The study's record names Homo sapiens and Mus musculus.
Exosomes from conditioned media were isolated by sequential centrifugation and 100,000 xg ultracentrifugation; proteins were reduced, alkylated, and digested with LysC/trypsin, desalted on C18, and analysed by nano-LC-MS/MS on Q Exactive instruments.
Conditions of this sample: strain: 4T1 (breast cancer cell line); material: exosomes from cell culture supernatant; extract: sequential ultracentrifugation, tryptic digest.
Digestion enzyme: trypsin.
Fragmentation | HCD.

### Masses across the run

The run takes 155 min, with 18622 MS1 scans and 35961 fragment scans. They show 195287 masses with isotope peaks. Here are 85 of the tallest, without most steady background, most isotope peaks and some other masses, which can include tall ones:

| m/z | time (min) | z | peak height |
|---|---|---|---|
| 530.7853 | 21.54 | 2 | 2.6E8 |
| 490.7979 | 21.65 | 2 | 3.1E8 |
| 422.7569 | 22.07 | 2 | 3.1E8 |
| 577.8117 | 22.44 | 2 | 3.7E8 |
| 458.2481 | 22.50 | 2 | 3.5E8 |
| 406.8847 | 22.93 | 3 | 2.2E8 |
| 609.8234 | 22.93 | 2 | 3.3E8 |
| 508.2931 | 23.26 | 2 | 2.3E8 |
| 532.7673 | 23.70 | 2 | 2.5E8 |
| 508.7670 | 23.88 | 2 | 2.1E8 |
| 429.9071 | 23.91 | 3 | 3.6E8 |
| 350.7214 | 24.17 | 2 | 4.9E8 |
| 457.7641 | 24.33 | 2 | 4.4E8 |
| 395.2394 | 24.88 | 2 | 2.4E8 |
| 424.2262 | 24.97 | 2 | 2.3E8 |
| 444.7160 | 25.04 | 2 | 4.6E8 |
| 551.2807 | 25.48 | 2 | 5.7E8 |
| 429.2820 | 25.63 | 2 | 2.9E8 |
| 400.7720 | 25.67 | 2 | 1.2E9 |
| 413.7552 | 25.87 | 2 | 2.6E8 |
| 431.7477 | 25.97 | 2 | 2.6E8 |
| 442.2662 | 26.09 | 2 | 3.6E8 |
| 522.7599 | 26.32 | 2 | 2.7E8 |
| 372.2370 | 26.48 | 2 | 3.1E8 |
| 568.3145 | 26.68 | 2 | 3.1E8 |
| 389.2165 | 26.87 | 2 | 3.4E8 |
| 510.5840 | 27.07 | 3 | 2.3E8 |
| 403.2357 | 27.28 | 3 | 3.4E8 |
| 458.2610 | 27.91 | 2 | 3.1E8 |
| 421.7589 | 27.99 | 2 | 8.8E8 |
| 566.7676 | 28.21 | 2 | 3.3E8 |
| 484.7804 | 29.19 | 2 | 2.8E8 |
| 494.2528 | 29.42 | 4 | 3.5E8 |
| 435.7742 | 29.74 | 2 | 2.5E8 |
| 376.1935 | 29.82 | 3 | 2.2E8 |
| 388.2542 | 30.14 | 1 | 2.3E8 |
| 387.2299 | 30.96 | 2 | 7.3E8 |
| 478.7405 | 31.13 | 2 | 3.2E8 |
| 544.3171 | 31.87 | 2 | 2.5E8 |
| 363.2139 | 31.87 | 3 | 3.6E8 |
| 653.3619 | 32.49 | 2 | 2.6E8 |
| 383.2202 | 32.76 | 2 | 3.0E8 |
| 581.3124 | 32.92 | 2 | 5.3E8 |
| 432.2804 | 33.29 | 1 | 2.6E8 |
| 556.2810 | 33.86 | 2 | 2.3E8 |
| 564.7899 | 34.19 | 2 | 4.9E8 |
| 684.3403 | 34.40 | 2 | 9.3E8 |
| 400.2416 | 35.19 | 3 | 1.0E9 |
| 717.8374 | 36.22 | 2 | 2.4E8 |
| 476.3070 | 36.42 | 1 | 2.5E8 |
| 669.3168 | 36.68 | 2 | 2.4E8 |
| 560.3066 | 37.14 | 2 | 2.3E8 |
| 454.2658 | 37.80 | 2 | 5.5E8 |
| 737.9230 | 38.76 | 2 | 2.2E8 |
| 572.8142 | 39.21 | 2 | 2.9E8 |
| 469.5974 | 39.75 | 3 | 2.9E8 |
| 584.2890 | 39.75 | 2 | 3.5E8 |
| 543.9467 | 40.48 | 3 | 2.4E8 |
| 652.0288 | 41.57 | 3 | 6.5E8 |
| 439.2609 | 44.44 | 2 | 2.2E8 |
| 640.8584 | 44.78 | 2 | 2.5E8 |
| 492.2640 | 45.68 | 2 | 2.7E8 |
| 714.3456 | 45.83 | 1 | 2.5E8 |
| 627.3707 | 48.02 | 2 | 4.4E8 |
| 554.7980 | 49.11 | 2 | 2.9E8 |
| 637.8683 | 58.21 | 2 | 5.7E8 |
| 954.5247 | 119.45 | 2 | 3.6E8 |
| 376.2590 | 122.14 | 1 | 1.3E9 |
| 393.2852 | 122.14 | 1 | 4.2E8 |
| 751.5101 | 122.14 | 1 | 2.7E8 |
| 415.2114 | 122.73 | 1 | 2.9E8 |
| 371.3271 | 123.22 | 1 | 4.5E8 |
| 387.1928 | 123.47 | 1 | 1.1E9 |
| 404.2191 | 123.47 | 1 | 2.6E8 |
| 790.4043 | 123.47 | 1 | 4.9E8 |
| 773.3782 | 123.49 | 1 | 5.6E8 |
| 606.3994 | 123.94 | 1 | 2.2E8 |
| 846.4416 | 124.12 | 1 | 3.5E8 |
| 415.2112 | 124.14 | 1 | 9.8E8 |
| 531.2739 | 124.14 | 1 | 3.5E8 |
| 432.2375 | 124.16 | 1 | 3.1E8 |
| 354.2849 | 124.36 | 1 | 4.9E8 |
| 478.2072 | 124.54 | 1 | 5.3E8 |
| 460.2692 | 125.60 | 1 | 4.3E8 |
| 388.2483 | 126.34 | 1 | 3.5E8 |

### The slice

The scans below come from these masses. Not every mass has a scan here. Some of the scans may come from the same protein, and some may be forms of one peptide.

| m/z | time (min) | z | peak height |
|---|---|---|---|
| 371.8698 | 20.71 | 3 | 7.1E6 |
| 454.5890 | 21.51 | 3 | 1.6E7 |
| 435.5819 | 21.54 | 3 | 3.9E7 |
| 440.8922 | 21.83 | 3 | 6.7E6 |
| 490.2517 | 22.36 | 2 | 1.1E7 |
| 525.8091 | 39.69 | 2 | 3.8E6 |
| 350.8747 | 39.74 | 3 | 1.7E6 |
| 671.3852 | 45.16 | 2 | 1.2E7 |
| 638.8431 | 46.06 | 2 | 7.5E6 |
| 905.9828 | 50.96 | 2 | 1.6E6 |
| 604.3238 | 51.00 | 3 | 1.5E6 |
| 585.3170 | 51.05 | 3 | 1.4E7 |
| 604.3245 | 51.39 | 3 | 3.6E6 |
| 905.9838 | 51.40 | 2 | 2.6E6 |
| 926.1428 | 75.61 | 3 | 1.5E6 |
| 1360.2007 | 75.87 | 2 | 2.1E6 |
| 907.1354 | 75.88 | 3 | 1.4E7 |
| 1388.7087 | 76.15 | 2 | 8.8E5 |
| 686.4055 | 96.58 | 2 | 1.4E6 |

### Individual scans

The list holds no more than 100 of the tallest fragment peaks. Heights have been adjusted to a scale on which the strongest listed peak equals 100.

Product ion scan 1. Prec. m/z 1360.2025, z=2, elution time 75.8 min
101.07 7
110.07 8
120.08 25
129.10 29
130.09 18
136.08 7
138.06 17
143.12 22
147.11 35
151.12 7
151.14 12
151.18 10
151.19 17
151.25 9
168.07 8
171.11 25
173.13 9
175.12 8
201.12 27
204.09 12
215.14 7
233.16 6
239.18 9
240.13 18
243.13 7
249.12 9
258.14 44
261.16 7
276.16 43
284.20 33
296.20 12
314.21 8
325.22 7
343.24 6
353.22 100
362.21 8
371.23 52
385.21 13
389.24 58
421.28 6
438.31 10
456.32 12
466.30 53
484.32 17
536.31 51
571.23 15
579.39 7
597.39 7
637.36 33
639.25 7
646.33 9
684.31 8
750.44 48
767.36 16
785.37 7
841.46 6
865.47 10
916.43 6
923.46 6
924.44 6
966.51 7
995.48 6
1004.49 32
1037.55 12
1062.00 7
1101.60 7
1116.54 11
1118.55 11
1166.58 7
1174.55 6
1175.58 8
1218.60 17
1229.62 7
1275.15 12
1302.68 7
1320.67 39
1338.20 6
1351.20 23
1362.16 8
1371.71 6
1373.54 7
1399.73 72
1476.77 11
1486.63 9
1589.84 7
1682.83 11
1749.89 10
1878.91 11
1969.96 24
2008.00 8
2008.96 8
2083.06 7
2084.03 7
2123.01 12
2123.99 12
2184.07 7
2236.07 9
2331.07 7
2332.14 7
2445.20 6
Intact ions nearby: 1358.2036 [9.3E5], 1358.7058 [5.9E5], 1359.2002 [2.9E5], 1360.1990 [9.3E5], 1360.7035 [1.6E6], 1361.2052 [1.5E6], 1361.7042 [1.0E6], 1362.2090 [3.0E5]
Assignments: 353.22 = b4-H2O | 1399.73 = b12 | 389.24 = y3 | 466.30 = b5-H2O | 371.23 = b4 | 536.31 = y4 | 750.44 = y6 | 258.14 = y2-H2O | 276.16 = y2 | 1320.67 = y12 | 147.11 = y1 | 637.36 = y5 | 284.20 = b3 | 1004.49 = y17 2+ | 129.10 = y1-H2O | 201.12 = internal-IS | 171.11 = b2 | 120.08 = Imm-F | 1969.96 = b18 | 1351.20 = parent-H2O 2+ | 143.12 = a2 | 130.09 = y1-NH3 | 484.32 = b5 | 1218.60 = y21 2+ | 571.23 = internal-PGEATD | 456.32 = a5 | 1275.15 = y22 2+ | 2123.01 = y18 | 296.20 = internal-IIS-H2O | 1037.55 = y9 | 1682.83 = b15 | 1878.91 = y16 | 1476.77 = y13 | 1118.55 = y19 2+ | 1749.89 = y15 | 865.47 = y7 | 249.12 = internal-TF | 2236.07 = y19 | 173.13 = internal-IS-CO | 362.21 = internal-LTF | 2008.00 = y17 | 314.21 = internal-IIS | 1062.00 = y18 2+ | 1302.68 = y12-H2O | 261.16 = internal-FL | 2184.07 = b20 | 243.13 = internal-LE | 579.39 = b6-H2O | 1589.84 = y14 | 1166.58 = y10 | 215.14 = internal-LT | 597.39 = b6 | 2332.14 = y20-NH3 | 966.51 = y8 | 2083.06 = b19 | 995.48 = y17-H2O 2+ | 343.24 = a4 | 233.16 = internal-FL-CO | 841.46 = b8
Interpretation: GIISILDEEC[Carbamidomethyl]LRPGEATDLTFLEK 99%
Source protein: Unconventional myosin-Ic (Myo1c, Q9WTI7)

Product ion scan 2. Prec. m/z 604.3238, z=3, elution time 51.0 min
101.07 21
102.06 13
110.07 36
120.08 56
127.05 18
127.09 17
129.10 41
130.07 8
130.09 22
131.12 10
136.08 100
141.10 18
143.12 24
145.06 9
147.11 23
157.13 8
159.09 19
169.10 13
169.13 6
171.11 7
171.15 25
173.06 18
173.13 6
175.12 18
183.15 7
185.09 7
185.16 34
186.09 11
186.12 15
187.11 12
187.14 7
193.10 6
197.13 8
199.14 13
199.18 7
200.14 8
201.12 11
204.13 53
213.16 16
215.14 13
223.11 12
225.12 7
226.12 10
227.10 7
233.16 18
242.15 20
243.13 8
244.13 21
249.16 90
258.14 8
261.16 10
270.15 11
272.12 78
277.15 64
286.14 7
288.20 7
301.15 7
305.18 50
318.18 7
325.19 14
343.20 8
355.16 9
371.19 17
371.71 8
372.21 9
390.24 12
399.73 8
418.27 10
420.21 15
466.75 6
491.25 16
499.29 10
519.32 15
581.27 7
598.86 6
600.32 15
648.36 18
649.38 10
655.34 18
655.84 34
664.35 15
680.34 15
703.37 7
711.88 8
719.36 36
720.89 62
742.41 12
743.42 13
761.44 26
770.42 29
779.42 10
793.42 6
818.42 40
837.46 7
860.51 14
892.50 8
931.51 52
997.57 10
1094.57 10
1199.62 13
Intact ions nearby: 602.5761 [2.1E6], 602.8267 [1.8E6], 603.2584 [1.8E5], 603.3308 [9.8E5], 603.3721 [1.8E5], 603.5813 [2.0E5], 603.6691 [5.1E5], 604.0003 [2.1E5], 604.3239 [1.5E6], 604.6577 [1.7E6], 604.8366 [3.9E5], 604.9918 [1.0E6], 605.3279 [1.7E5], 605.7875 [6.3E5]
Assignments: no assignments
Interpretation: no confident match

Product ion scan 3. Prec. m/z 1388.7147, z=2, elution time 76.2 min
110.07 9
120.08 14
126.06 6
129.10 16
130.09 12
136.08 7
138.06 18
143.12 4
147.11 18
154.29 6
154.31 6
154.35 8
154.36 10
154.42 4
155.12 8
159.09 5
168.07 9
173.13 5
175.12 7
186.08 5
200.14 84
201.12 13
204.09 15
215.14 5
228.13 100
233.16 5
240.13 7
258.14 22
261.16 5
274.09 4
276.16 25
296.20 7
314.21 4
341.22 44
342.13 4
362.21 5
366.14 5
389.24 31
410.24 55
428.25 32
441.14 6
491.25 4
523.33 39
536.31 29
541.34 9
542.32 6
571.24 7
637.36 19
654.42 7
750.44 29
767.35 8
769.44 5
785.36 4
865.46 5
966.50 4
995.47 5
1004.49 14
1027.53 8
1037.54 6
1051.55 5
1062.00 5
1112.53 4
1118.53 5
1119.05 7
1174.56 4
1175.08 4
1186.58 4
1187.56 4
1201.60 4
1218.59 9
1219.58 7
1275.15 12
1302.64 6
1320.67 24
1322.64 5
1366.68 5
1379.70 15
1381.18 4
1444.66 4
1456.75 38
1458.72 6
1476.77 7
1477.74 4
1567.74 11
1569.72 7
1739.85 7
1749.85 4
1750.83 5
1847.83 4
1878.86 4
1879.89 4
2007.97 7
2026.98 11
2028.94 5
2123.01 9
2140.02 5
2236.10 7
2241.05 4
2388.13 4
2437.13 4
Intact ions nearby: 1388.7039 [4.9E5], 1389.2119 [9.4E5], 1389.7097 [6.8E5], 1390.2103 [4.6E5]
Against scan 1, this peptide measures about 57.02 Da heavier. Recurring here: that scan's y17, y17 2+, y18, y18 2+, y19, y19 2+, y21 2+ and y22 2+. Moved by the same mass: that scan's b2 to 228.13, b3 to 341.22, b4 to 428.25, b5 to 541.34, b6 to 654.42.
Assignments: 228.13 = b2 | 200.14 = a2 | 410.24 = b4-H2O | 341.22 = b3 | 523.33 = b5-H2O | 1456.75 = b12 | 428.25 = b4 | 389.24 = y3 | 536.31 = y4 | 750.44 = y6 | 276.16 = y2 | 1320.67 = y12 | 258.14 = y2-H2O | 637.36 = y5 | 147.11 = y1 | 129.10 = y1-H2O | 1379.70 = parent-H2O 2+ | 120.08 = Imm-F | 1004.49 = y17 2+ | 201.12 = internal-IS | 1275.15 = y22 2+ | 130.09 = y1-NH3 | 2026.98 = b18 | 2123.01 = y18 | 541.34 = b5 | 1218.59 = y21 2+ | 1027.53 = b9 | 2236.10 = y19 | 1476.77 = y13 | 2007.97 = y17 | 654.42 = b6 | 571.24 = internal-PGEATD | 1739.85 = b15 | 296.20 = internal-IIS-H2O | 1037.54 = y9 | 1302.64 = y12-H2O | 362.21 = internal-LTF | 261.16 = internal-FL | 1062.00 = y18 2+ | 995.47 = y17-H2O 2+ | 769.44 = b7 | 865.46 = y7 | 233.16 = internal-FL-CO | 215.14 = internal-LT | 1118.53 = y19 2+ | 2140.02 = b19 | 173.13 = internal-IS-CO | 314.21 = internal-IIS | 1175.08 = y20 2+ | 1187.56 = b10 | 1749.85 = y15 | 966.50 = y8 | 491.25 = internal-TFLE | 1112.53 = b20-NH3 2+
Interpretation: [Carbamidomethyl]-GIISILDEEC[Carbamidomethyl]LRPGEATDLTFLEK 75%
Source protein: Unconventional myosin-Ic (Myo1c, Q9WTI7), if the peptide is right

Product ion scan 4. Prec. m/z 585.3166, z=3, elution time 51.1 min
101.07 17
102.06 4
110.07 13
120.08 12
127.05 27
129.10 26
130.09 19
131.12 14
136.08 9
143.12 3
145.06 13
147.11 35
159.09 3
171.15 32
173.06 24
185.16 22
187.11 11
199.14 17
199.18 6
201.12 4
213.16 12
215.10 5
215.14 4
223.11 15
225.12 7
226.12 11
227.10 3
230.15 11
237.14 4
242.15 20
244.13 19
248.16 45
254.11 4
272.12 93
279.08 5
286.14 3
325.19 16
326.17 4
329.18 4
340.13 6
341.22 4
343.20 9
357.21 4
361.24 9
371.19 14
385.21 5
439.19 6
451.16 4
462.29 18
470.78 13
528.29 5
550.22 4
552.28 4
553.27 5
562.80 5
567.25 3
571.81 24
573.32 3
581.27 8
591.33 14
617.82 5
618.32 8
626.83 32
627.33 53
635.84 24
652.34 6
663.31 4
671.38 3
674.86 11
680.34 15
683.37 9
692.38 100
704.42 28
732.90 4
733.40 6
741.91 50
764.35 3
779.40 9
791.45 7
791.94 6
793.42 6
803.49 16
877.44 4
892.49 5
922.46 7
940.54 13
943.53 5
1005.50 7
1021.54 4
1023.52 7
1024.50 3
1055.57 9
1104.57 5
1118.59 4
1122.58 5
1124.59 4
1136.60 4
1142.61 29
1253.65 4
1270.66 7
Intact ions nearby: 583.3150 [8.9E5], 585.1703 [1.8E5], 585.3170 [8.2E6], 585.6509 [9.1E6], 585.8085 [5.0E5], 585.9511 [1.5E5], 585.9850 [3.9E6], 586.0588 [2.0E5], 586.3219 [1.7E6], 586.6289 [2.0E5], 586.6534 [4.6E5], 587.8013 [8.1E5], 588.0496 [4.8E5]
Assignments: 692.38 = y12 2+ | 272.12 = b3 | 627.33 = y11-NH3 2+ | 741.91 = y13 2+ | 248.16 = y2 | 147.11 = y1 | 171.15 = internal-VV-CO | 626.83 = y11-H2O 2+ | 1142.61 = y10 | 704.42 = y6 | 129.10 = y1-H2O | 173.06 = b2 | 635.84 = y11 2+ | 571.81 = y10 2+ | 185.16 = internal-VL-CO | 242.15 = internal-LQ | 130.09 = y1-NH3 | 244.13 = a3 | 462.29 = y4 | 101.07 = Imm-Q | 199.14 = internal-VV | 803.49 = y7 | 591.33 = y5 | 371.19 = b4 | 145.06 = a2 | 470.78 = y8 2+ | 940.54 = y8 | 110.07 = Imm-H | 213.16 = internal-VL | 230.15 = y2-H2O | 187.11 = internal-DV-CO | 343.20 = a4 | 683.37 = y12-H2O 2+ | 1055.57 = y9 | 361.24 = y3 | 1270.66 = y11 | 439.19 = internal-SDHV | 340.13 = internal-SDH | 733.40 = y13-NH3 2+ | 528.29 = y9 2+ | 562.80 = y10-H2O 2+ | 215.10 = internal-DV | 732.90 = y13-H2O 2+ | 341.22 = internal-VLQ | 102.06 = Imm-E | 1253.65 = y11-NH3 | 1124.59 = y10-H2O | 329.18 = internal-LQS | 254.11 = b3-H2O | 215.14 = internal-TL | 237.14 = internal-HV | 573.32 = y5-H2O
Interpretation: GDVVLQSDHVIETLTK 99%
Source protein: Unconventional myosin-Ic (Myo1c, Q9WTI7)

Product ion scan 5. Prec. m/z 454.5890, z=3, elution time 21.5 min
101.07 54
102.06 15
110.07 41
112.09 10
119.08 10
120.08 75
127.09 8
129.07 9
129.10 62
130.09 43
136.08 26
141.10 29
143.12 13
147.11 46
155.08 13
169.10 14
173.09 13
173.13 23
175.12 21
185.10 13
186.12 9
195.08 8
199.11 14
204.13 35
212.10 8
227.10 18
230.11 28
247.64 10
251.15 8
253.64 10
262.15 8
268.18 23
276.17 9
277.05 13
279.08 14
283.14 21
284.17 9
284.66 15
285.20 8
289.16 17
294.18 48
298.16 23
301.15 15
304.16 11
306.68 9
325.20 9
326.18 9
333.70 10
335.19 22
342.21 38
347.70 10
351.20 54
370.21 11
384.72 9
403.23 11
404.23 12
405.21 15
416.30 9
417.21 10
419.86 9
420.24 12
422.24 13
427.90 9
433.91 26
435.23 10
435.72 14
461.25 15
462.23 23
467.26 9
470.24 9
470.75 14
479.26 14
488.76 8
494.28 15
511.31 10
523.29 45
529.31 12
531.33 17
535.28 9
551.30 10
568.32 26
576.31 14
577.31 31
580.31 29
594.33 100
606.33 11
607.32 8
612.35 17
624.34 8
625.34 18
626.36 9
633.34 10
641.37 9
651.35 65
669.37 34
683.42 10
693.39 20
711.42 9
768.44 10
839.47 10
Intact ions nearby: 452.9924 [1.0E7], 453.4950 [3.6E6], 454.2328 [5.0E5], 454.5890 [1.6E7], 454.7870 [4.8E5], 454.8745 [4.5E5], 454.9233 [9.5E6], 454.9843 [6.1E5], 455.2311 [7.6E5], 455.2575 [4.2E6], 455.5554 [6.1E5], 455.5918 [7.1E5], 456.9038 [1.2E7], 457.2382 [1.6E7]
Assignments: 594.33 = y5 | 120.08 = Imm-F | 651.35 = b5-H2O | 129.10 = y1-H2O | 101.07 = Imm-Q | 294.18 = y2 | 147.11 = y1 | 523.29 = y4 | 130.09 = y1-NH3 | 669.37 = b5 | 580.31 = y10-NH3 2+ | 568.32 = b4 | 335.19 = b5 2+ | 283.14 = internal-ATQ-H2O | 693.39 = y6 | 102.06 = Imm-E | 301.15 = internal-ATQ | 284.66 = b4 2+ | 405.21 = y3-NH3 | 576.31 = y5-H2O | 422.24 = y3 | 404.23 = y3-H2O | 420.24 = b7 2+ | 551.30 = b4-NH3 | 768.44 = b6 | 839.47 = b7 | 112.09 = Imm-R-NH3 | 326.18 = b5-H2O 2+ | 325.20 = b2-NH3 | 276.17 = y2-H2O | 641.37 = a5 | 186.12 = b1 | 384.72 = b6 2+ | 262.15 = y4 2+
Interpretation: [Carbamidomethyl]-KRPETVATQFK 60% or KRPE[Carbamidomethyl]TVATQFK 5% or K[Carbamidomethyl]RPETVATQFK 5%
Source protein: Unconventional myosin-Ic (Myo1c, Q9WTI7), if the peptide is right

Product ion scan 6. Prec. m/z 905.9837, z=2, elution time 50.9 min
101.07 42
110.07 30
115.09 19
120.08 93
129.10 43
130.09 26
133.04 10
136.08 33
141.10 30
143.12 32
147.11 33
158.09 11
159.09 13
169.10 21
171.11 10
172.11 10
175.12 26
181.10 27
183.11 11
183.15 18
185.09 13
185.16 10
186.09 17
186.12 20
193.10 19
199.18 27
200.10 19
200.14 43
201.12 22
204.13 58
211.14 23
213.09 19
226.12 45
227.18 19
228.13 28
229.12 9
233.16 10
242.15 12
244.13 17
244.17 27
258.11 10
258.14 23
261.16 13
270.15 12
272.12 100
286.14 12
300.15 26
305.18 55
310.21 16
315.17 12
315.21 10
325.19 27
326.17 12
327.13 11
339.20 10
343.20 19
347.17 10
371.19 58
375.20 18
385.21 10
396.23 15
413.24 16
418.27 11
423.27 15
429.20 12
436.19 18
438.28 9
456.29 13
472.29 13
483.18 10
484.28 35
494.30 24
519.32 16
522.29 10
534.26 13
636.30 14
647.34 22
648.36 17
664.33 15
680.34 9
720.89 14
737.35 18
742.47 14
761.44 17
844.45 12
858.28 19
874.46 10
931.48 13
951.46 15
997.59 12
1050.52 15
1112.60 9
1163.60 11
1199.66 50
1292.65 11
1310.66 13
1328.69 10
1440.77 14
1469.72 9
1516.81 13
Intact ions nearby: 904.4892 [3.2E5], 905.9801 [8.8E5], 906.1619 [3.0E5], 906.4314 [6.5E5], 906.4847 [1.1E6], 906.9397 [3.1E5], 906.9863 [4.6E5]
Assignments: no assignments
Interpretation: none found

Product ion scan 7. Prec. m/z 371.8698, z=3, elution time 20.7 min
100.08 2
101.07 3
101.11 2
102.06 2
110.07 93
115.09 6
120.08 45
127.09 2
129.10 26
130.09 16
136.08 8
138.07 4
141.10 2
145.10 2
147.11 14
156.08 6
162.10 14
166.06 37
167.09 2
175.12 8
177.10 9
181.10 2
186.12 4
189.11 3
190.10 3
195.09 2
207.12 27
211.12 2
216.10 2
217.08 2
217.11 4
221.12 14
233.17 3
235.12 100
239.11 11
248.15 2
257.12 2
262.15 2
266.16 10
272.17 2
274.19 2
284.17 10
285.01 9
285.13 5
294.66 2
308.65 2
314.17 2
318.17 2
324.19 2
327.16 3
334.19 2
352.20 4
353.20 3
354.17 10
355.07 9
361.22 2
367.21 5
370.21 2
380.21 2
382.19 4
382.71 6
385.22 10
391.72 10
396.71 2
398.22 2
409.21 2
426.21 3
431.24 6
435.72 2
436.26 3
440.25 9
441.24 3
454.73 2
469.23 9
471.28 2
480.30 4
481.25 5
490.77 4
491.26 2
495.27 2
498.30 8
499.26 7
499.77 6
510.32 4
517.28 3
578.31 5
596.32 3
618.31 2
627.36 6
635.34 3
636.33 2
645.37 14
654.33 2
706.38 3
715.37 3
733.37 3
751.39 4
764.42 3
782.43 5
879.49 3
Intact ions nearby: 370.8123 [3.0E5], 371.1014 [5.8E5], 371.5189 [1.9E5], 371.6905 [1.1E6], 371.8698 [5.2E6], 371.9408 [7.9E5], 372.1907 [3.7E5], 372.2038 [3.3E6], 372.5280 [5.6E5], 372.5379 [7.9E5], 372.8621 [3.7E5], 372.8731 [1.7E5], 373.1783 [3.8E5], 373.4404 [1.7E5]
Assignments: 235.12 = b2 | 110.07 = Imm-H | 120.08 = Imm-F | 207.12 = a2 | 129.10 = y1-H2O | 130.09 = y1-NH3 | 645.37 = y5 | 147.11 = y1 | 239.11 = internal-TH | 391.72 = y6 2+ | 266.16 = y2-H2O | 385.22 = y3 | 284.17 = y2 | 440.25 = y7 2+ | 469.23 = b4 | 498.30 = y4 | 382.71 = y6-H2O 2+ | 627.36 = y5-H2O | 431.24 = y7-H2O 2+ | 499.77 = y8-H2O 2+ | 367.21 = y3-H2O | 782.43 = y6 | 285.13 = internal-HF | 382.19 = internal-PHF | 217.11 = b2-H2O | 352.20 = internal-LTH | 480.30 = y4-H2O | 441.24 = a4 | 764.42 = y6-H2O | 733.37 = internal-PHFLTH | 879.49 = y7 | 596.32 = internal-PHFLT | 211.12 = internal-TH-CO | 495.27 = internal-PHFL | 398.22 = internal-HFL | 101.11 = Imm-K | 308.65 = b5 2+ | 334.19 = internal-LTH-H2O
Interpretation: PHPHFLTHK 99%
Source protein: Unconventional myosin-Ic (Myo1c, Q9WTI7)

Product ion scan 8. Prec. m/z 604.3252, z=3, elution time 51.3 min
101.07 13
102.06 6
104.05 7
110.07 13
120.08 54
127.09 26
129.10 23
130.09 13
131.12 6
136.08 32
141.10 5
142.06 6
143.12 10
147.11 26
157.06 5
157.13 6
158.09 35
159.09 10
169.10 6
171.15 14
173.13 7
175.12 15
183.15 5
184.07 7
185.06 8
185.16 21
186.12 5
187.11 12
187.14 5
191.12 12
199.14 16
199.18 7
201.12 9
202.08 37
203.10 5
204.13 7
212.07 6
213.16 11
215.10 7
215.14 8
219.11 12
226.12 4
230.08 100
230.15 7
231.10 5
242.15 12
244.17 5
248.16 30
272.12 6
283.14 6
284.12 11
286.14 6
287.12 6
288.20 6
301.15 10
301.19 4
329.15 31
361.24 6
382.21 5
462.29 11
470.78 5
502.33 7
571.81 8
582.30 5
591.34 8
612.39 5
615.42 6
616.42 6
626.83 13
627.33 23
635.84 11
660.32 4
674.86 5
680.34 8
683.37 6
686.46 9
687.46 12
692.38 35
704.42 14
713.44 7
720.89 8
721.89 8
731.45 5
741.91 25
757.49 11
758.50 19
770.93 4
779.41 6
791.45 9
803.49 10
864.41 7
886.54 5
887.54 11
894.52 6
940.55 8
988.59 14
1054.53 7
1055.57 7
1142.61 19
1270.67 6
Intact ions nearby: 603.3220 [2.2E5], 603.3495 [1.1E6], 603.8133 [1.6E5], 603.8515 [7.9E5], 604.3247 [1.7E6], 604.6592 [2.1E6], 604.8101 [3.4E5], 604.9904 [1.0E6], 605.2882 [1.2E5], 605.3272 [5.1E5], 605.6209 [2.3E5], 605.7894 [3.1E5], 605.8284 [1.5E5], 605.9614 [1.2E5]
Assignments: 230.08 = b2 | 202.08 = a2 | 692.38 = y12 2+ | 329.15 = b3 | 248.16 = y2 | 147.11 = y1 | 741.91 = y13 2+ | 129.10 = y1-H2O | 627.33 = y11-NH3 2+ | 185.16 = internal-VL-CO | 1142.61 = y10 | 199.14 = internal-VV | 171.15 = internal-VV-CO | 704.42 = y6 | 130.09 = y1-NH3 | 101.07 = Imm-Q | 626.83 = y11-H2O 2+ | 110.07 = Imm-H | 242.15 = internal-LQ | 187.11 = internal-DV-CO | 213.16 = internal-VL | 462.29 = y4 | 635.84 = y11 2+ | 301.15 = a3 | 803.49 = y7 | 791.45 = y14 2+ | 571.81 = y10 2+ | 591.34 = y5 | 215.14 = internal-TL | 940.55 = y8 | 230.15 = y2-H2O | 215.10 = internal-DV | 1055.57 = y9 | 102.06 = Imm-E | 212.07 = b2-H2O | 1270.67 = y11 | 361.24 = y3 | 683.37 = y12-H2O 2+ | 470.78 = y8 2+ | 203.10 = internal-ET-CO | 187.14 = internal-TL-CO | 231.10 = internal-ET
Interpretation: [Carbamidomethyl]-GDVVLQSDHVIETLTK 40% or GD[Carbamidomethyl]VVLQSDHVIETLTK 30%
Source protein: Unconventional myosin-Ic (Myo1c, Q9WTI7), if the peptide is right

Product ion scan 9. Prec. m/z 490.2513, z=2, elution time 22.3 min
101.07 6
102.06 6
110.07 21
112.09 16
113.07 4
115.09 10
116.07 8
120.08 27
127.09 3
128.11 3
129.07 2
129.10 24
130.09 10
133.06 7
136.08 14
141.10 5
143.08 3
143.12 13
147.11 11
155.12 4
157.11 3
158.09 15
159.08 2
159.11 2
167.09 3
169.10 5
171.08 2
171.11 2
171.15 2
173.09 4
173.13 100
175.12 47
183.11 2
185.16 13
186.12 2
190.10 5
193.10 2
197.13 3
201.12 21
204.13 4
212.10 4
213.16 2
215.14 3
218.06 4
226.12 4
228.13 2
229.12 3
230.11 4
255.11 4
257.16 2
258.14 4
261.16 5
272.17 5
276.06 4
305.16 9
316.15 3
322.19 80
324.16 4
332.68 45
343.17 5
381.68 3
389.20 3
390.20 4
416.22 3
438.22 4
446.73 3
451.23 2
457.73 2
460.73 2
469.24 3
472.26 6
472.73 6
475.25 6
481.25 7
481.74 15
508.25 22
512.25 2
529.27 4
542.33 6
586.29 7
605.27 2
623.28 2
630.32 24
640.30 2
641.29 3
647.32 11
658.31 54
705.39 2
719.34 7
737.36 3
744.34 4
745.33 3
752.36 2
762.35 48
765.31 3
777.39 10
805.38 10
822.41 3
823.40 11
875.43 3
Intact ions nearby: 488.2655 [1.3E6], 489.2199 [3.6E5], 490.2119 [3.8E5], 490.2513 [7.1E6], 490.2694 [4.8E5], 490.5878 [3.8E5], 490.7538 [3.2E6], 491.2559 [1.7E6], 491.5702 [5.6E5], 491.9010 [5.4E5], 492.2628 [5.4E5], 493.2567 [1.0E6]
Assignments: 173.13 = a2 | 322.19 = y2 | 658.31 = b6 | 762.35 = y6-NH3 | 175.12 = y1 | 332.68 = y5 2+ | 120.08 = Imm-F | 630.32 = a6 | 508.25 = y4 | 201.12 = b2 | 112.09 = Imm-R-NH3 | 158.09 = y1-NH3 | 481.74 = parent-NH3 2+ | 647.32 = y5-NH3 | 805.38 = b7 | 777.39 = a7 | 305.16 = y2-NH3 | 481.25 = parent-H2O 2+ | 102.06 = Imm-E | 343.17 = internal-RGE | 324.16 = y5-NH3 2+ | 390.20 = y6 2+ | 529.27 = b5 | 438.22 = y7-NH3 2+ | 316.15 = b3 | 381.68 = y6-NH3 2+ | 229.12 = internal-LD | 446.73 = y7 2+ | 875.43 = y7-NH3 | 641.29 = b6-NH3 | 157.11 = y1-H2O | 640.30 = b6-H2O | 183.11 = b2-H2O | 451.23 = y3 | 512.25 = b5-NH3
Interpretation: SLDRGEFR 99%
Source protein: Unconventional myosin-Ic (Myo1c, Q9WTI7)

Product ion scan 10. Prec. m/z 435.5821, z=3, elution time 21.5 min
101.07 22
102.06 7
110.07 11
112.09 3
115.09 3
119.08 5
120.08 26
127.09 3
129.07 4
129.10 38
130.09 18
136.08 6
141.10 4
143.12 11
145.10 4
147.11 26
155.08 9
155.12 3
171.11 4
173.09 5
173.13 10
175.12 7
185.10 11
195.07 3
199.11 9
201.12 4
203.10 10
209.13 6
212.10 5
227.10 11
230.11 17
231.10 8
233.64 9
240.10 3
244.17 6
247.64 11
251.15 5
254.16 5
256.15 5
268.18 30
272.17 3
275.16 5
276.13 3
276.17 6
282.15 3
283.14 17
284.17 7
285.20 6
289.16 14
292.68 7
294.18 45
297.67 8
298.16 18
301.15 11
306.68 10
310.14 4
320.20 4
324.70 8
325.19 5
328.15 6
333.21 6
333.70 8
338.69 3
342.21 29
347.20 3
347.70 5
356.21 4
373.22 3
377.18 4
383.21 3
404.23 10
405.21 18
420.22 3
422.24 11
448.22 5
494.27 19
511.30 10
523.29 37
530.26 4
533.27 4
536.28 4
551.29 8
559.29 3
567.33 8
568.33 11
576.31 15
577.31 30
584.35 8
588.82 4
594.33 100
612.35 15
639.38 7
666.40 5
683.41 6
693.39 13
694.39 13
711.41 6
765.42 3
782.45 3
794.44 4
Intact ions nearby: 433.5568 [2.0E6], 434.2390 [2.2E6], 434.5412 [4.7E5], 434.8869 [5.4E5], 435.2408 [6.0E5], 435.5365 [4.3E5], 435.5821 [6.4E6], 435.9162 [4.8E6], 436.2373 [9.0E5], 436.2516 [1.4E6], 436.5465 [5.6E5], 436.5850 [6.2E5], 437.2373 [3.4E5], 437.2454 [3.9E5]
Assignments: 594.33 = y5 | 294.18 = y2 | 129.10 = y1-H2O | 523.29 = y4 | 268.18 = b2-NH3 | 147.11 = y1 | 120.08 = Imm-F | 101.07 = Imm-Q | 494.27 = b4-NH3 | 298.16 = b5-NH3 2+ | 405.21 = y3-NH3 | 130.09 = y1-NH3 | 230.11 = internal-TQ | 283.14 = internal-ATQ-H2O | 576.31 = y5-H2O | 612.35 = b5 | 694.39 = b6-NH3 | 693.39 = y6 | 227.10 = internal-PE | 143.12 = internal-VA-CO | 247.64 = b4-NH3 2+ | 301.15 = internal-ATQ | 422.24 = y3 | 404.23 = y3-H2O | 511.30 = b4 | 173.13 = internal-TV-CO | 203.10 = internal-ET-CO | 306.68 = b5 2+ | 199.11 = internal-PE-CO | 155.08 = internal-AT-H2O | 231.10 = internal-ET | 584.35 = a5 | 102.06 = Imm-E | 285.20 = b2 | 276.17 = y2-H2O | 711.41 = b6 | 328.15 = internal-PET | 347.70 = b6-NH3 2+ | 254.16 = internal-RP | 173.09 = internal-AT | 448.22 = internal-ATQF | 256.15 = b4 2+ | 212.10 = internal-TQ-H2O | 356.21 = b6 2+ | 310.14 = internal-PET-H2O | 588.82 = y10 2+ | 201.12 = internal-TV | 377.18 = internal-TQF | 794.44 = y7 | 145.10 = internal-AT-CO | 171.11 = internal-VA | 782.45 = b7 | 112.09 = Imm-R-NH3 | 383.21 = b7-NH3 2+ | 347.20 = y6 2+ | 765.42 = b7-NH3
Interpretation: KRPETVATQFK 99%
Source protein: Unconventional myosin-Ic (Myo1c, Q9WTI7)

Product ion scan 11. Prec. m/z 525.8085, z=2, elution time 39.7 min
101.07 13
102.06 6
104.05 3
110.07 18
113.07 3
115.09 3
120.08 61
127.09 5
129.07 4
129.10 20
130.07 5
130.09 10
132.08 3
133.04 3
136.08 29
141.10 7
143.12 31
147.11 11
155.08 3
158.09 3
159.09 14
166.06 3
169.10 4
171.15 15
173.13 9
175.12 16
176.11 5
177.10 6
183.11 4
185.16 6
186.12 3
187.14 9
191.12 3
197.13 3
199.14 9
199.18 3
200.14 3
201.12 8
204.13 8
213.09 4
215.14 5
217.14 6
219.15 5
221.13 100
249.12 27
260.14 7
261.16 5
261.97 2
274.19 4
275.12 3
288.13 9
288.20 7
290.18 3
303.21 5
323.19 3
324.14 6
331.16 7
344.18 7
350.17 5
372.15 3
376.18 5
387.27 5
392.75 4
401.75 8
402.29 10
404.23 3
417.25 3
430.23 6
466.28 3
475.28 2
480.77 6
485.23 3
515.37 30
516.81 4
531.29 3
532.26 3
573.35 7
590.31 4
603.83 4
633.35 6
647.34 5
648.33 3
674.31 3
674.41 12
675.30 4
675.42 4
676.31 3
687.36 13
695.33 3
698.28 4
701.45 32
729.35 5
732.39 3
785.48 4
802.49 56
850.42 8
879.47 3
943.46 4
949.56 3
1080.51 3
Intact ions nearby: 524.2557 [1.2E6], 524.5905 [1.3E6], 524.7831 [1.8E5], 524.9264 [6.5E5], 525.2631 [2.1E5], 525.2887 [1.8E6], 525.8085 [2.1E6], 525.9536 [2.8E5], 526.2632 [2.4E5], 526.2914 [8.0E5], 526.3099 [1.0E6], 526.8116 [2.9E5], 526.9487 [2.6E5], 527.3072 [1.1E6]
Assignments: 221.13 = a2 | 120.08 = Imm-F | 802.49 = y6 | 701.45 = y5 | 515.37 = y4 | 249.12 = b2 | 129.10 = y1-H2O | 159.09 = Imm-W | 147.11 = y1 | 130.09 = y1-NH3 | 288.13 = internal-TW | 401.75 = y6 2+ | 260.14 = internal-TW-CO | 350.17 = b3 | 303.21 = y2 | 516.81 = parent-H2O 2+ | 392.75 = y6-H2O 2+ | 949.56 = y7 | 466.28 = y7-H2O 2+ | 475.28 = y7 2+
Interpretation: TFTWLVRK 99%
Source protein: Unconventional myosin-Ic (Myo1c, Q9WTI7)

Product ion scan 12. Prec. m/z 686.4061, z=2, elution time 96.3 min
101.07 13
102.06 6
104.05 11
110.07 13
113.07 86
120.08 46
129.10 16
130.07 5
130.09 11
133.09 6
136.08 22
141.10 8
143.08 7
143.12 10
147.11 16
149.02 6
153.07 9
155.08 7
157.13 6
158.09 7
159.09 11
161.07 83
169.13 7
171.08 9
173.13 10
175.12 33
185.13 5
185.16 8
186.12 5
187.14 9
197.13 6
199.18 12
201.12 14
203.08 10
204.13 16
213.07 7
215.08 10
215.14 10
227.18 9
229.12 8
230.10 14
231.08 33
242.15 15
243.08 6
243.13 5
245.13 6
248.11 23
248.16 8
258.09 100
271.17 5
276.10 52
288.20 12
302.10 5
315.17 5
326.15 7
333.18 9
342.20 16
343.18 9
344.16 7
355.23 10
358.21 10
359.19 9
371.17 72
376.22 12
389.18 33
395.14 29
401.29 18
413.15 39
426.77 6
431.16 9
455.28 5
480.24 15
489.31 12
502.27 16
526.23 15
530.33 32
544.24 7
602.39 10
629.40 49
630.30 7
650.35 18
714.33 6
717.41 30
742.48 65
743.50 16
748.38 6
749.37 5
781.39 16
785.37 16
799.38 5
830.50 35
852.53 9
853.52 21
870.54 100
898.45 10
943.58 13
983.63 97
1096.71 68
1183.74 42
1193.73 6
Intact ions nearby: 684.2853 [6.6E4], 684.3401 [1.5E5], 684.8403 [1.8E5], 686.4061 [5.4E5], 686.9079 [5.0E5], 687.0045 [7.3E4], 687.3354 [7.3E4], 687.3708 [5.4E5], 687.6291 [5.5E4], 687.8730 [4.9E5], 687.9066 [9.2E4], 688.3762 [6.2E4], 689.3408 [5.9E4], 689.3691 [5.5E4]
Assignments: 258.09 = b2-H2O | 870.54 = y7 | 983.63 = y8 | 161.07 = a1 | 371.17 = b3-H2O | 1096.71 = y9 | 742.48 = y6 | 276.10 = b2 | 629.40 = y5 | 1183.74 = y10 | 389.18 = b3 | 175.12 = y1 | 530.33 = y4 | 248.11 = a2 | 853.52 = y7-NH3 | 401.29 = y3 | 342.20 = internal-LVE | 502.27 = b4 | 242.15 = internal-LQ | 201.12 = internal-SL | 101.07 = Imm-Q | 199.18 = internal-LL-CO | 288.20 = y2 | 104.05 = Imm-M | 173.13 = internal-SL-CO | 215.14 = internal-EI-CO | 355.23 = internal-LLQ | 227.18 = internal-LL | 852.53 = y7-H2O | 229.12 = internal-VE | 158.09 = y1-NH3 | 102.06 = Imm-E | 426.77 = y7-H2O 2+ | 455.28 = internal-LVEI | 243.13 = internal-EI | 271.17 = y2-NH3
Interpretation: [Carbamidomethyl]-MSLLQLVEILR 80% or M[Carbamidomethyl]SLLQLVEILR 10%
Source protein: Unconventional myosin-Ic (Myo1c, Q9WTI7)

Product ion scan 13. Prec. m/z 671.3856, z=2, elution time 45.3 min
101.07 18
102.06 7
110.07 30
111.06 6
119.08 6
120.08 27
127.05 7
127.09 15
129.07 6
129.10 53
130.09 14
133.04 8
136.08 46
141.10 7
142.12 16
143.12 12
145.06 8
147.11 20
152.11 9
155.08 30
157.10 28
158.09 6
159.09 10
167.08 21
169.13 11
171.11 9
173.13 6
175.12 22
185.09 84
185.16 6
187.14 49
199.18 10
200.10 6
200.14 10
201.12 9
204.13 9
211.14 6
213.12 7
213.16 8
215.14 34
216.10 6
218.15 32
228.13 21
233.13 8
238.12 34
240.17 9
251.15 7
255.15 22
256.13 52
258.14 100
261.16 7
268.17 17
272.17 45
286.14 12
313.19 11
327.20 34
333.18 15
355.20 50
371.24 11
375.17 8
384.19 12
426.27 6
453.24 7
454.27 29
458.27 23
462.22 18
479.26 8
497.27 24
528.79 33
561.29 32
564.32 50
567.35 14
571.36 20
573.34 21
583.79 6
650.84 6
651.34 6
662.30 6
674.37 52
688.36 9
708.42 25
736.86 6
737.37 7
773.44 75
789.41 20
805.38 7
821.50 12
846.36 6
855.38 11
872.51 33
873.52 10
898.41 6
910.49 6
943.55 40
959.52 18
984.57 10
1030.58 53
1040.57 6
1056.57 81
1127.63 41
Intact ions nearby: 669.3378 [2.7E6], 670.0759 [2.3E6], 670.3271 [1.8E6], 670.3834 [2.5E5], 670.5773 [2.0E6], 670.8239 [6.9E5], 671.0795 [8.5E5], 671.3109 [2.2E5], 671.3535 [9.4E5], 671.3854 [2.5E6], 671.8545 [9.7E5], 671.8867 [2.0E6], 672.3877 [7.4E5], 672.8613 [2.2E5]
Assignments: 258.14 = internal-SAV | 773.44 = y7 | 1030.58 = y10 | 129.10 = y1-H2O | 256.13 = internal-PSA | 674.37 = y6 | 355.20 = internal-PSAV | 564.32 = y11 2+ | 187.14 = a2 | 1127.63 = y11 | 943.55 = y9 | 215.14 = b2 | 238.12 = internal-PSA-H2O | 872.51 = y8 | 218.15 = y2 | 561.29 = y5 | 454.27 = internal-PSAVV | 147.11 = y1 | 462.22 = y4 | 333.18 = y3 | 567.35 = internal-PSAVVI | 130.09 = y1-NH3 | 286.14 = internal-TPS | 200.14 = y2-H2O | 201.12 = y2-NH3 | 102.06 = Imm-E
Interpretation: LTPSAVVIVEDAK 99%
Source protein: Unconventional myosin-Ic (Myo1c, Q9WTI7)

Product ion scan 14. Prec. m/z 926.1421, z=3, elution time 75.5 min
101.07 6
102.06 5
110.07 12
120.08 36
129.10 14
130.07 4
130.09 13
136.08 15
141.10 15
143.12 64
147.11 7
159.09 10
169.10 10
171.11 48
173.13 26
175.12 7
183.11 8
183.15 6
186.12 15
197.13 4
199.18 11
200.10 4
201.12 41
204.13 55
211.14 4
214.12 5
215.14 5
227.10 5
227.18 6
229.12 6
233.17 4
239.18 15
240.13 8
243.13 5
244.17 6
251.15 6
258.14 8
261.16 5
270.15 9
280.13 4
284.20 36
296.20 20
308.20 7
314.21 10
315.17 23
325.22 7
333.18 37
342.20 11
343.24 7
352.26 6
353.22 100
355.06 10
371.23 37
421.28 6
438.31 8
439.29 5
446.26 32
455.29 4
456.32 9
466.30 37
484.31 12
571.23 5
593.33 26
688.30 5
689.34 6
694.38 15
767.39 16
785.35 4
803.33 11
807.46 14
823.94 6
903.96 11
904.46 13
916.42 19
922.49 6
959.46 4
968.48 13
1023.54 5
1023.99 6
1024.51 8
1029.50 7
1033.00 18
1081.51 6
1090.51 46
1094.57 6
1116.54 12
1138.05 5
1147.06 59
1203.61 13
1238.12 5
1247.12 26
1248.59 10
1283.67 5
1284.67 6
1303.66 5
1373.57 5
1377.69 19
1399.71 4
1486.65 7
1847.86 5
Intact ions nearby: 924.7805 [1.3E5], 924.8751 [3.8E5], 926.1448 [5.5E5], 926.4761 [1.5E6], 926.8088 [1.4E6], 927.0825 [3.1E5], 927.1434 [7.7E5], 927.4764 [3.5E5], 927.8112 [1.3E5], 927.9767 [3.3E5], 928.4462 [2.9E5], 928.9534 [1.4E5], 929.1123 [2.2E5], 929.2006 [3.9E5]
Against scan 1, this peptide measures about 57.01 Da heavier. Shared peaks include scan 1's b2, b3, b4, b5, b12 and y1. Moved by the same mass: that scan's y2 to 333.18, y3 to 446.26, y4 to 593.33, y5 to 694.38, y6 to 807.46.
Assignments: 353.22 = b4-H2O | 143.12 = a2 | 1147.06 = y19 2+ | 171.11 = b2 | 1090.51 = y18 2+ | 201.12 = internal-IS | 371.23 = b4 | 333.18 = y2 | 466.30 = b5-H2O | 120.08 = Imm-F | 284.20 = b3 | 446.26 = y3 | 1247.12 = y21 2+ | 593.33 = y4 | 173.13 = internal-IS-CO | 315.17 = y2-H2O | 296.20 = internal-IIS-H2O | 1377.69 = y12 | 1033.00 = y17 2+ | 767.39 = y13 2+ | 694.38 = y5 | 129.10 = y1-H2O | 807.46 = y6 | 904.46 = y15 2+ isotope | 130.09 = y1-NH3 | 968.48 = y16 2+ | 484.31 = b5 | 903.96 = y15 2+ | 199.18 = internal-II-CO | 342.20 = internal-ILD | 314.21 = internal-IIS | 456.32 = a5 | 183.11 = internal-IS-H2O | 343.24 = a4 | 147.11 = y1 | 227.18 = internal-II | 1094.57 = y9 | 1081.51 = y18-H2O 2+ | 823.94 = y14 2+ | 922.49 = y7 | 229.12 = internal-LD | 1023.99 = y17-H2O 2+ | 1303.66 = y22 2+ | 102.06 = Imm-E | 261.16 = internal-FL | 1138.05 = y19-H2O 2+ | 215.14 = internal-LT | 1023.54 = y8 | 1399.71 = b12 | 197.13 = internal-LT-H2O | 233.17 = internal-FL-CO
Interpretation: GIISILDEEC[Carbamidomethyl]LRPGEATDLTFLE[Carbamidomethyl]K 70%
Source protein: Unconventional myosin-Ic (Myo1c, Q9WTI7), if the peptide is right

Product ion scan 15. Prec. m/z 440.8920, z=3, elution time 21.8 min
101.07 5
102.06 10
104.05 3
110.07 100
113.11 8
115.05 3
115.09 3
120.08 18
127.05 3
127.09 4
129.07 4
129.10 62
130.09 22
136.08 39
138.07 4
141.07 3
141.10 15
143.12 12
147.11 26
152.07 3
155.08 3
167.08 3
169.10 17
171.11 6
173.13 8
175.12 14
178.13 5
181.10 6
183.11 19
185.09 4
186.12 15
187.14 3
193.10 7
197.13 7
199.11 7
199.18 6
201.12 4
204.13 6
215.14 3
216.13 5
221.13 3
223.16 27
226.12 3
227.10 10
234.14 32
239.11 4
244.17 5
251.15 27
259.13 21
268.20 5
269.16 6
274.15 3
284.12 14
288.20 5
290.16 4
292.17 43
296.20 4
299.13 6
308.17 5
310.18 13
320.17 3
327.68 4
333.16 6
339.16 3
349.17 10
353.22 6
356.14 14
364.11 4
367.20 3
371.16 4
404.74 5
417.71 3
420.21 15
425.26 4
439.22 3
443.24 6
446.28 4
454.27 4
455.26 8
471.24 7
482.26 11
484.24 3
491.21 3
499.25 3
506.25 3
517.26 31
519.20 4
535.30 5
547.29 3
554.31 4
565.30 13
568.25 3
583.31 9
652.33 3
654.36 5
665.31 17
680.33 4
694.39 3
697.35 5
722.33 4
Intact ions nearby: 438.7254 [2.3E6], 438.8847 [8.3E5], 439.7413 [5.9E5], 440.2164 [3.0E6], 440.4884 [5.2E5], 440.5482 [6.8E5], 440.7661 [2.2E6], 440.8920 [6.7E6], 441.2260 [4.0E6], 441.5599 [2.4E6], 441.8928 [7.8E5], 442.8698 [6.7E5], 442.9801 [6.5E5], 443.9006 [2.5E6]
Assignments: 110.07 = Imm-H | 129.10 = y1-H2O | 136.08 = Imm-Y | 251.15 = b2 | 223.16 = a2 | 147.11 = y1 | 130.09 = y1-NH3 | 665.31 = y5 | 356.14 = internal-PEE | 310.18 = y2 | 102.06 = Imm-E | 471.24 = b4 | 443.24 = a4 | 333.16 = y5 2+ | 308.17 = b3 | 290.16 = b3-H2O | 439.22 = y3 | 320.17 = b5-NH3 2+ | 506.25 = b8 2+
Interpretation: HLGYK[Carbamidomethyl]PEEYK 90%
Source protein: Unconventional myosin-Ic (Myo1c, Q9WTI7)

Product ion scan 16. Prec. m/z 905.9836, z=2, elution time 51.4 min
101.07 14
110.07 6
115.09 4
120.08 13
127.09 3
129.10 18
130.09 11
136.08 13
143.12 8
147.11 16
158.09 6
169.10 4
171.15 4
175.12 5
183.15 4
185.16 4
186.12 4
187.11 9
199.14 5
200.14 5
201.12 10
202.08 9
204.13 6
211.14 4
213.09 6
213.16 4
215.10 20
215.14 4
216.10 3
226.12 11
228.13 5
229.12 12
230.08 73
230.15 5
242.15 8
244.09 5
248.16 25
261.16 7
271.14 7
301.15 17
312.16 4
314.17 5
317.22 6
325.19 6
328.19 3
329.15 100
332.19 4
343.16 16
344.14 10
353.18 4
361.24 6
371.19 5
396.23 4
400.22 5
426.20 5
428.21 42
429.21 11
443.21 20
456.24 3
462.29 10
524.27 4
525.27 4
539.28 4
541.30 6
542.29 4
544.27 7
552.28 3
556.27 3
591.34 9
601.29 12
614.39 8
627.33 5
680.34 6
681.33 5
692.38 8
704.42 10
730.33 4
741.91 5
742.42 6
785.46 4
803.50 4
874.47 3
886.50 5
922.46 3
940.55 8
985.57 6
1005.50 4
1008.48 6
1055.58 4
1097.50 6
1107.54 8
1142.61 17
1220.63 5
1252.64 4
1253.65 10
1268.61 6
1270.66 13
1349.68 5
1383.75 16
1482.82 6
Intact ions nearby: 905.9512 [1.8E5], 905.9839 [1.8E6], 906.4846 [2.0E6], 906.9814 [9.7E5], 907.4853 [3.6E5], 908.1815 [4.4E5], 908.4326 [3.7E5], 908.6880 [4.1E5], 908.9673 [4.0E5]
Compared with scan 4, this peptide measures about 57.02 Da heavier. The peaks in common include scan 4's y5, y6, y8, y9, y10, y11, y12 2+ and y13 2+. Shifted by that mass: that scan's b2 to 230.08, b3 to 329.15, b4 to 428.21.
Assignments: 329.15 = b3 | 230.08 = b2 | 428.21 = b4 | 248.16 = y2 | 215.10 = internal-DV | 129.10 = y1-H2O | 301.15 = a3 | 1142.61 = y10 | 147.11 = y1 | 1383.75 = y12 | 101.07 = Imm-Q | 1270.66 = y11 | 130.09 = y1-NH3 | 462.29 = y4 | 704.42 = y6 | 1253.65 = y11-NH3 | 187.11 = internal-DV-CO | 202.08 = a2 | 591.34 = y5 | 242.15 = internal-LQ | 940.55 = y8 | 692.38 = y12 2+ | 1107.54 = b10 | 1008.48 = b9 | 110.07 = Imm-H | 541.30 = b5 | 742.42 = y13 2+ isotope | 361.24 = y3 | 1482.82 = y13 | 230.15 = y2-H2O | 314.17 = internal-DVV | 1220.63 = b11 | 741.91 = y13 2+ | 1349.68 = b12 | 400.22 = a4 | 199.14 = internal-VV | 1055.58 = y9 | 1252.64 = y11-H2O | 171.15 = internal-VV-CO | 185.16 = internal-VL-CO | 213.16 = internal-VL | 216.10 = internal-QS
Interpretation: [Carbamidomethyl]-GDVVLQSDHVIETLTK 65% or GD[Carbamidomethyl]VVLQSDHVIETLTK 5%
Source protein: Unconventional myosin-Ic (Myo1c, Q9WTI7), if the peptide is right

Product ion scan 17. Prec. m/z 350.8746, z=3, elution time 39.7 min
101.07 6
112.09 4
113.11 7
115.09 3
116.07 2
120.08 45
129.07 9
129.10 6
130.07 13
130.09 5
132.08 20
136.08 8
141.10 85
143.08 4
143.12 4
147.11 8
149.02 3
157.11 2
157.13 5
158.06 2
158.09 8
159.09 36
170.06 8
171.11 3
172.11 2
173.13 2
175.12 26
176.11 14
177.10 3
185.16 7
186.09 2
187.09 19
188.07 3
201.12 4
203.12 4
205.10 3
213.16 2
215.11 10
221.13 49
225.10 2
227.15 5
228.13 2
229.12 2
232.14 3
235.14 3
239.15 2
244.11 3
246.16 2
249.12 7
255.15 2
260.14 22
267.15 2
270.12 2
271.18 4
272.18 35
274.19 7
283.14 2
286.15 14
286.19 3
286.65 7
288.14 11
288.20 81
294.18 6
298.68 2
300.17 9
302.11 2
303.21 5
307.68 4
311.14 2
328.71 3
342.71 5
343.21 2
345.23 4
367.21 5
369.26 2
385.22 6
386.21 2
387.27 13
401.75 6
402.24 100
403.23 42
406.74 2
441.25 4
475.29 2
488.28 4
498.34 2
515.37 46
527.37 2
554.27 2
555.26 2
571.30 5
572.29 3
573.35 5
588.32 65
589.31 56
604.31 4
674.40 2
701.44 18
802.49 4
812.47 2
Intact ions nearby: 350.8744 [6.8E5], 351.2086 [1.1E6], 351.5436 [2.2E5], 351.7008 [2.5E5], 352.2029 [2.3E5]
Same neutral mass as scan 11, at another charge and at about the same time. The peaks in common include that scan's b2, y1, y2, y4, y5, y6, y6 2+ and y7 2+.
Assignments: 221.13 = a2 | 515.37 = y4 | 120.08 = Imm-F | 159.09 = Imm-W | 701.44 = y5 | 147.11 = y1 | 249.12 = b2 | 129.10 = y1-H2O | 401.75 = y6 2+ | 130.09 = y1-NH3 | 303.21 = y2 | 342.71 = y5-NH3 2+ | 802.49 = y6 | 112.09 = Imm-R-NH3 | 286.19 = y2-NH3 | 369.26 = internal-LVR | 498.34 = y4-NH3 | 475.29 = y7 2+
Interpretation: TFTWLVRK 99%
Source protein: Unconventional myosin-Ic (Myo1c, Q9WTI7)

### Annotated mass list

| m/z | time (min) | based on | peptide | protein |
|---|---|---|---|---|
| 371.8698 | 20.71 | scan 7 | PHPHFLTHK | Myo1c |
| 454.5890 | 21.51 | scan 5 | [Carbamidomethyl]-KRPETVATQFK (uncertain) | Myo1c, if the peptide is right |
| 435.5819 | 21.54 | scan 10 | KRPETVATQFK | Myo1c |
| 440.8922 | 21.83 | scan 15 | HLGYK[Carbamidomethyl]PEEYK | Myo1c |
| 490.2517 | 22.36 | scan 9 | SLDRGEFR | Myo1c |
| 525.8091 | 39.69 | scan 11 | TFTWLVRK | Myo1c |
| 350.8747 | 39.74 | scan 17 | TFTWLVRK | Myo1c |
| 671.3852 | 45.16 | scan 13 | LTPSAVVIVEDAK | Myo1c |
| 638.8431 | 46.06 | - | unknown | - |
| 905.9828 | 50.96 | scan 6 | unknown | - |
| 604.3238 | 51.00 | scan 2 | unknown | - |
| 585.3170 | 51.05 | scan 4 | GDVVLQSDHVIETLTK | Myo1c |
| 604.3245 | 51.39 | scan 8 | [Carbamidomethyl]-GDVVLQSDHVIETLTK (only a guess) | Myo1c, if the peptide is right |
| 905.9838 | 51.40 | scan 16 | [Carbamidomethyl]-GDVVLQSDHVIETLTK (uncertain) | Myo1c, if the peptide is right |
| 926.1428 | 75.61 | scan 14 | GIISILDEEC[Carbamidomethyl]LRPGEATDLTFLE[Carbamidomethyl]K (uncertain) | Myo1c, if the peptide is right |
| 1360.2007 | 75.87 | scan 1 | GIISILDEEC[Carbamidomethyl]LRPGEATDLTFLEK | Myo1c |
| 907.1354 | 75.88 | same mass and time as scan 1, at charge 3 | GIISILDEEC[Carbamidomethyl]LRPGEATDLTFLEK | Myo1c |
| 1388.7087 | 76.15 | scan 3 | [Carbamidomethyl]-GIISILDEEC[Carbamidomethyl]LRPGEATDLTFLEK (uncertain) | Myo1c, if the peptide is right |
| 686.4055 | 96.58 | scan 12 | [Carbamidomethyl]-MSLLQLVEILR (site uncertain) | Myo1c |

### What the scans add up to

- Scans 1, 4, 7, 9, 10, 11, 12, 13, 15 and 17: 9 peptides of Unconventional myosin-Ic (Myo1c, Q9WTI7). These scans cover residues 389-396, 489-512, 519-527, 536-543, 595-616, 700-709, 942-954 and 990-1005 of its 1063 residues. Scans 3, 5, 8, 14 and 16 may belong here too.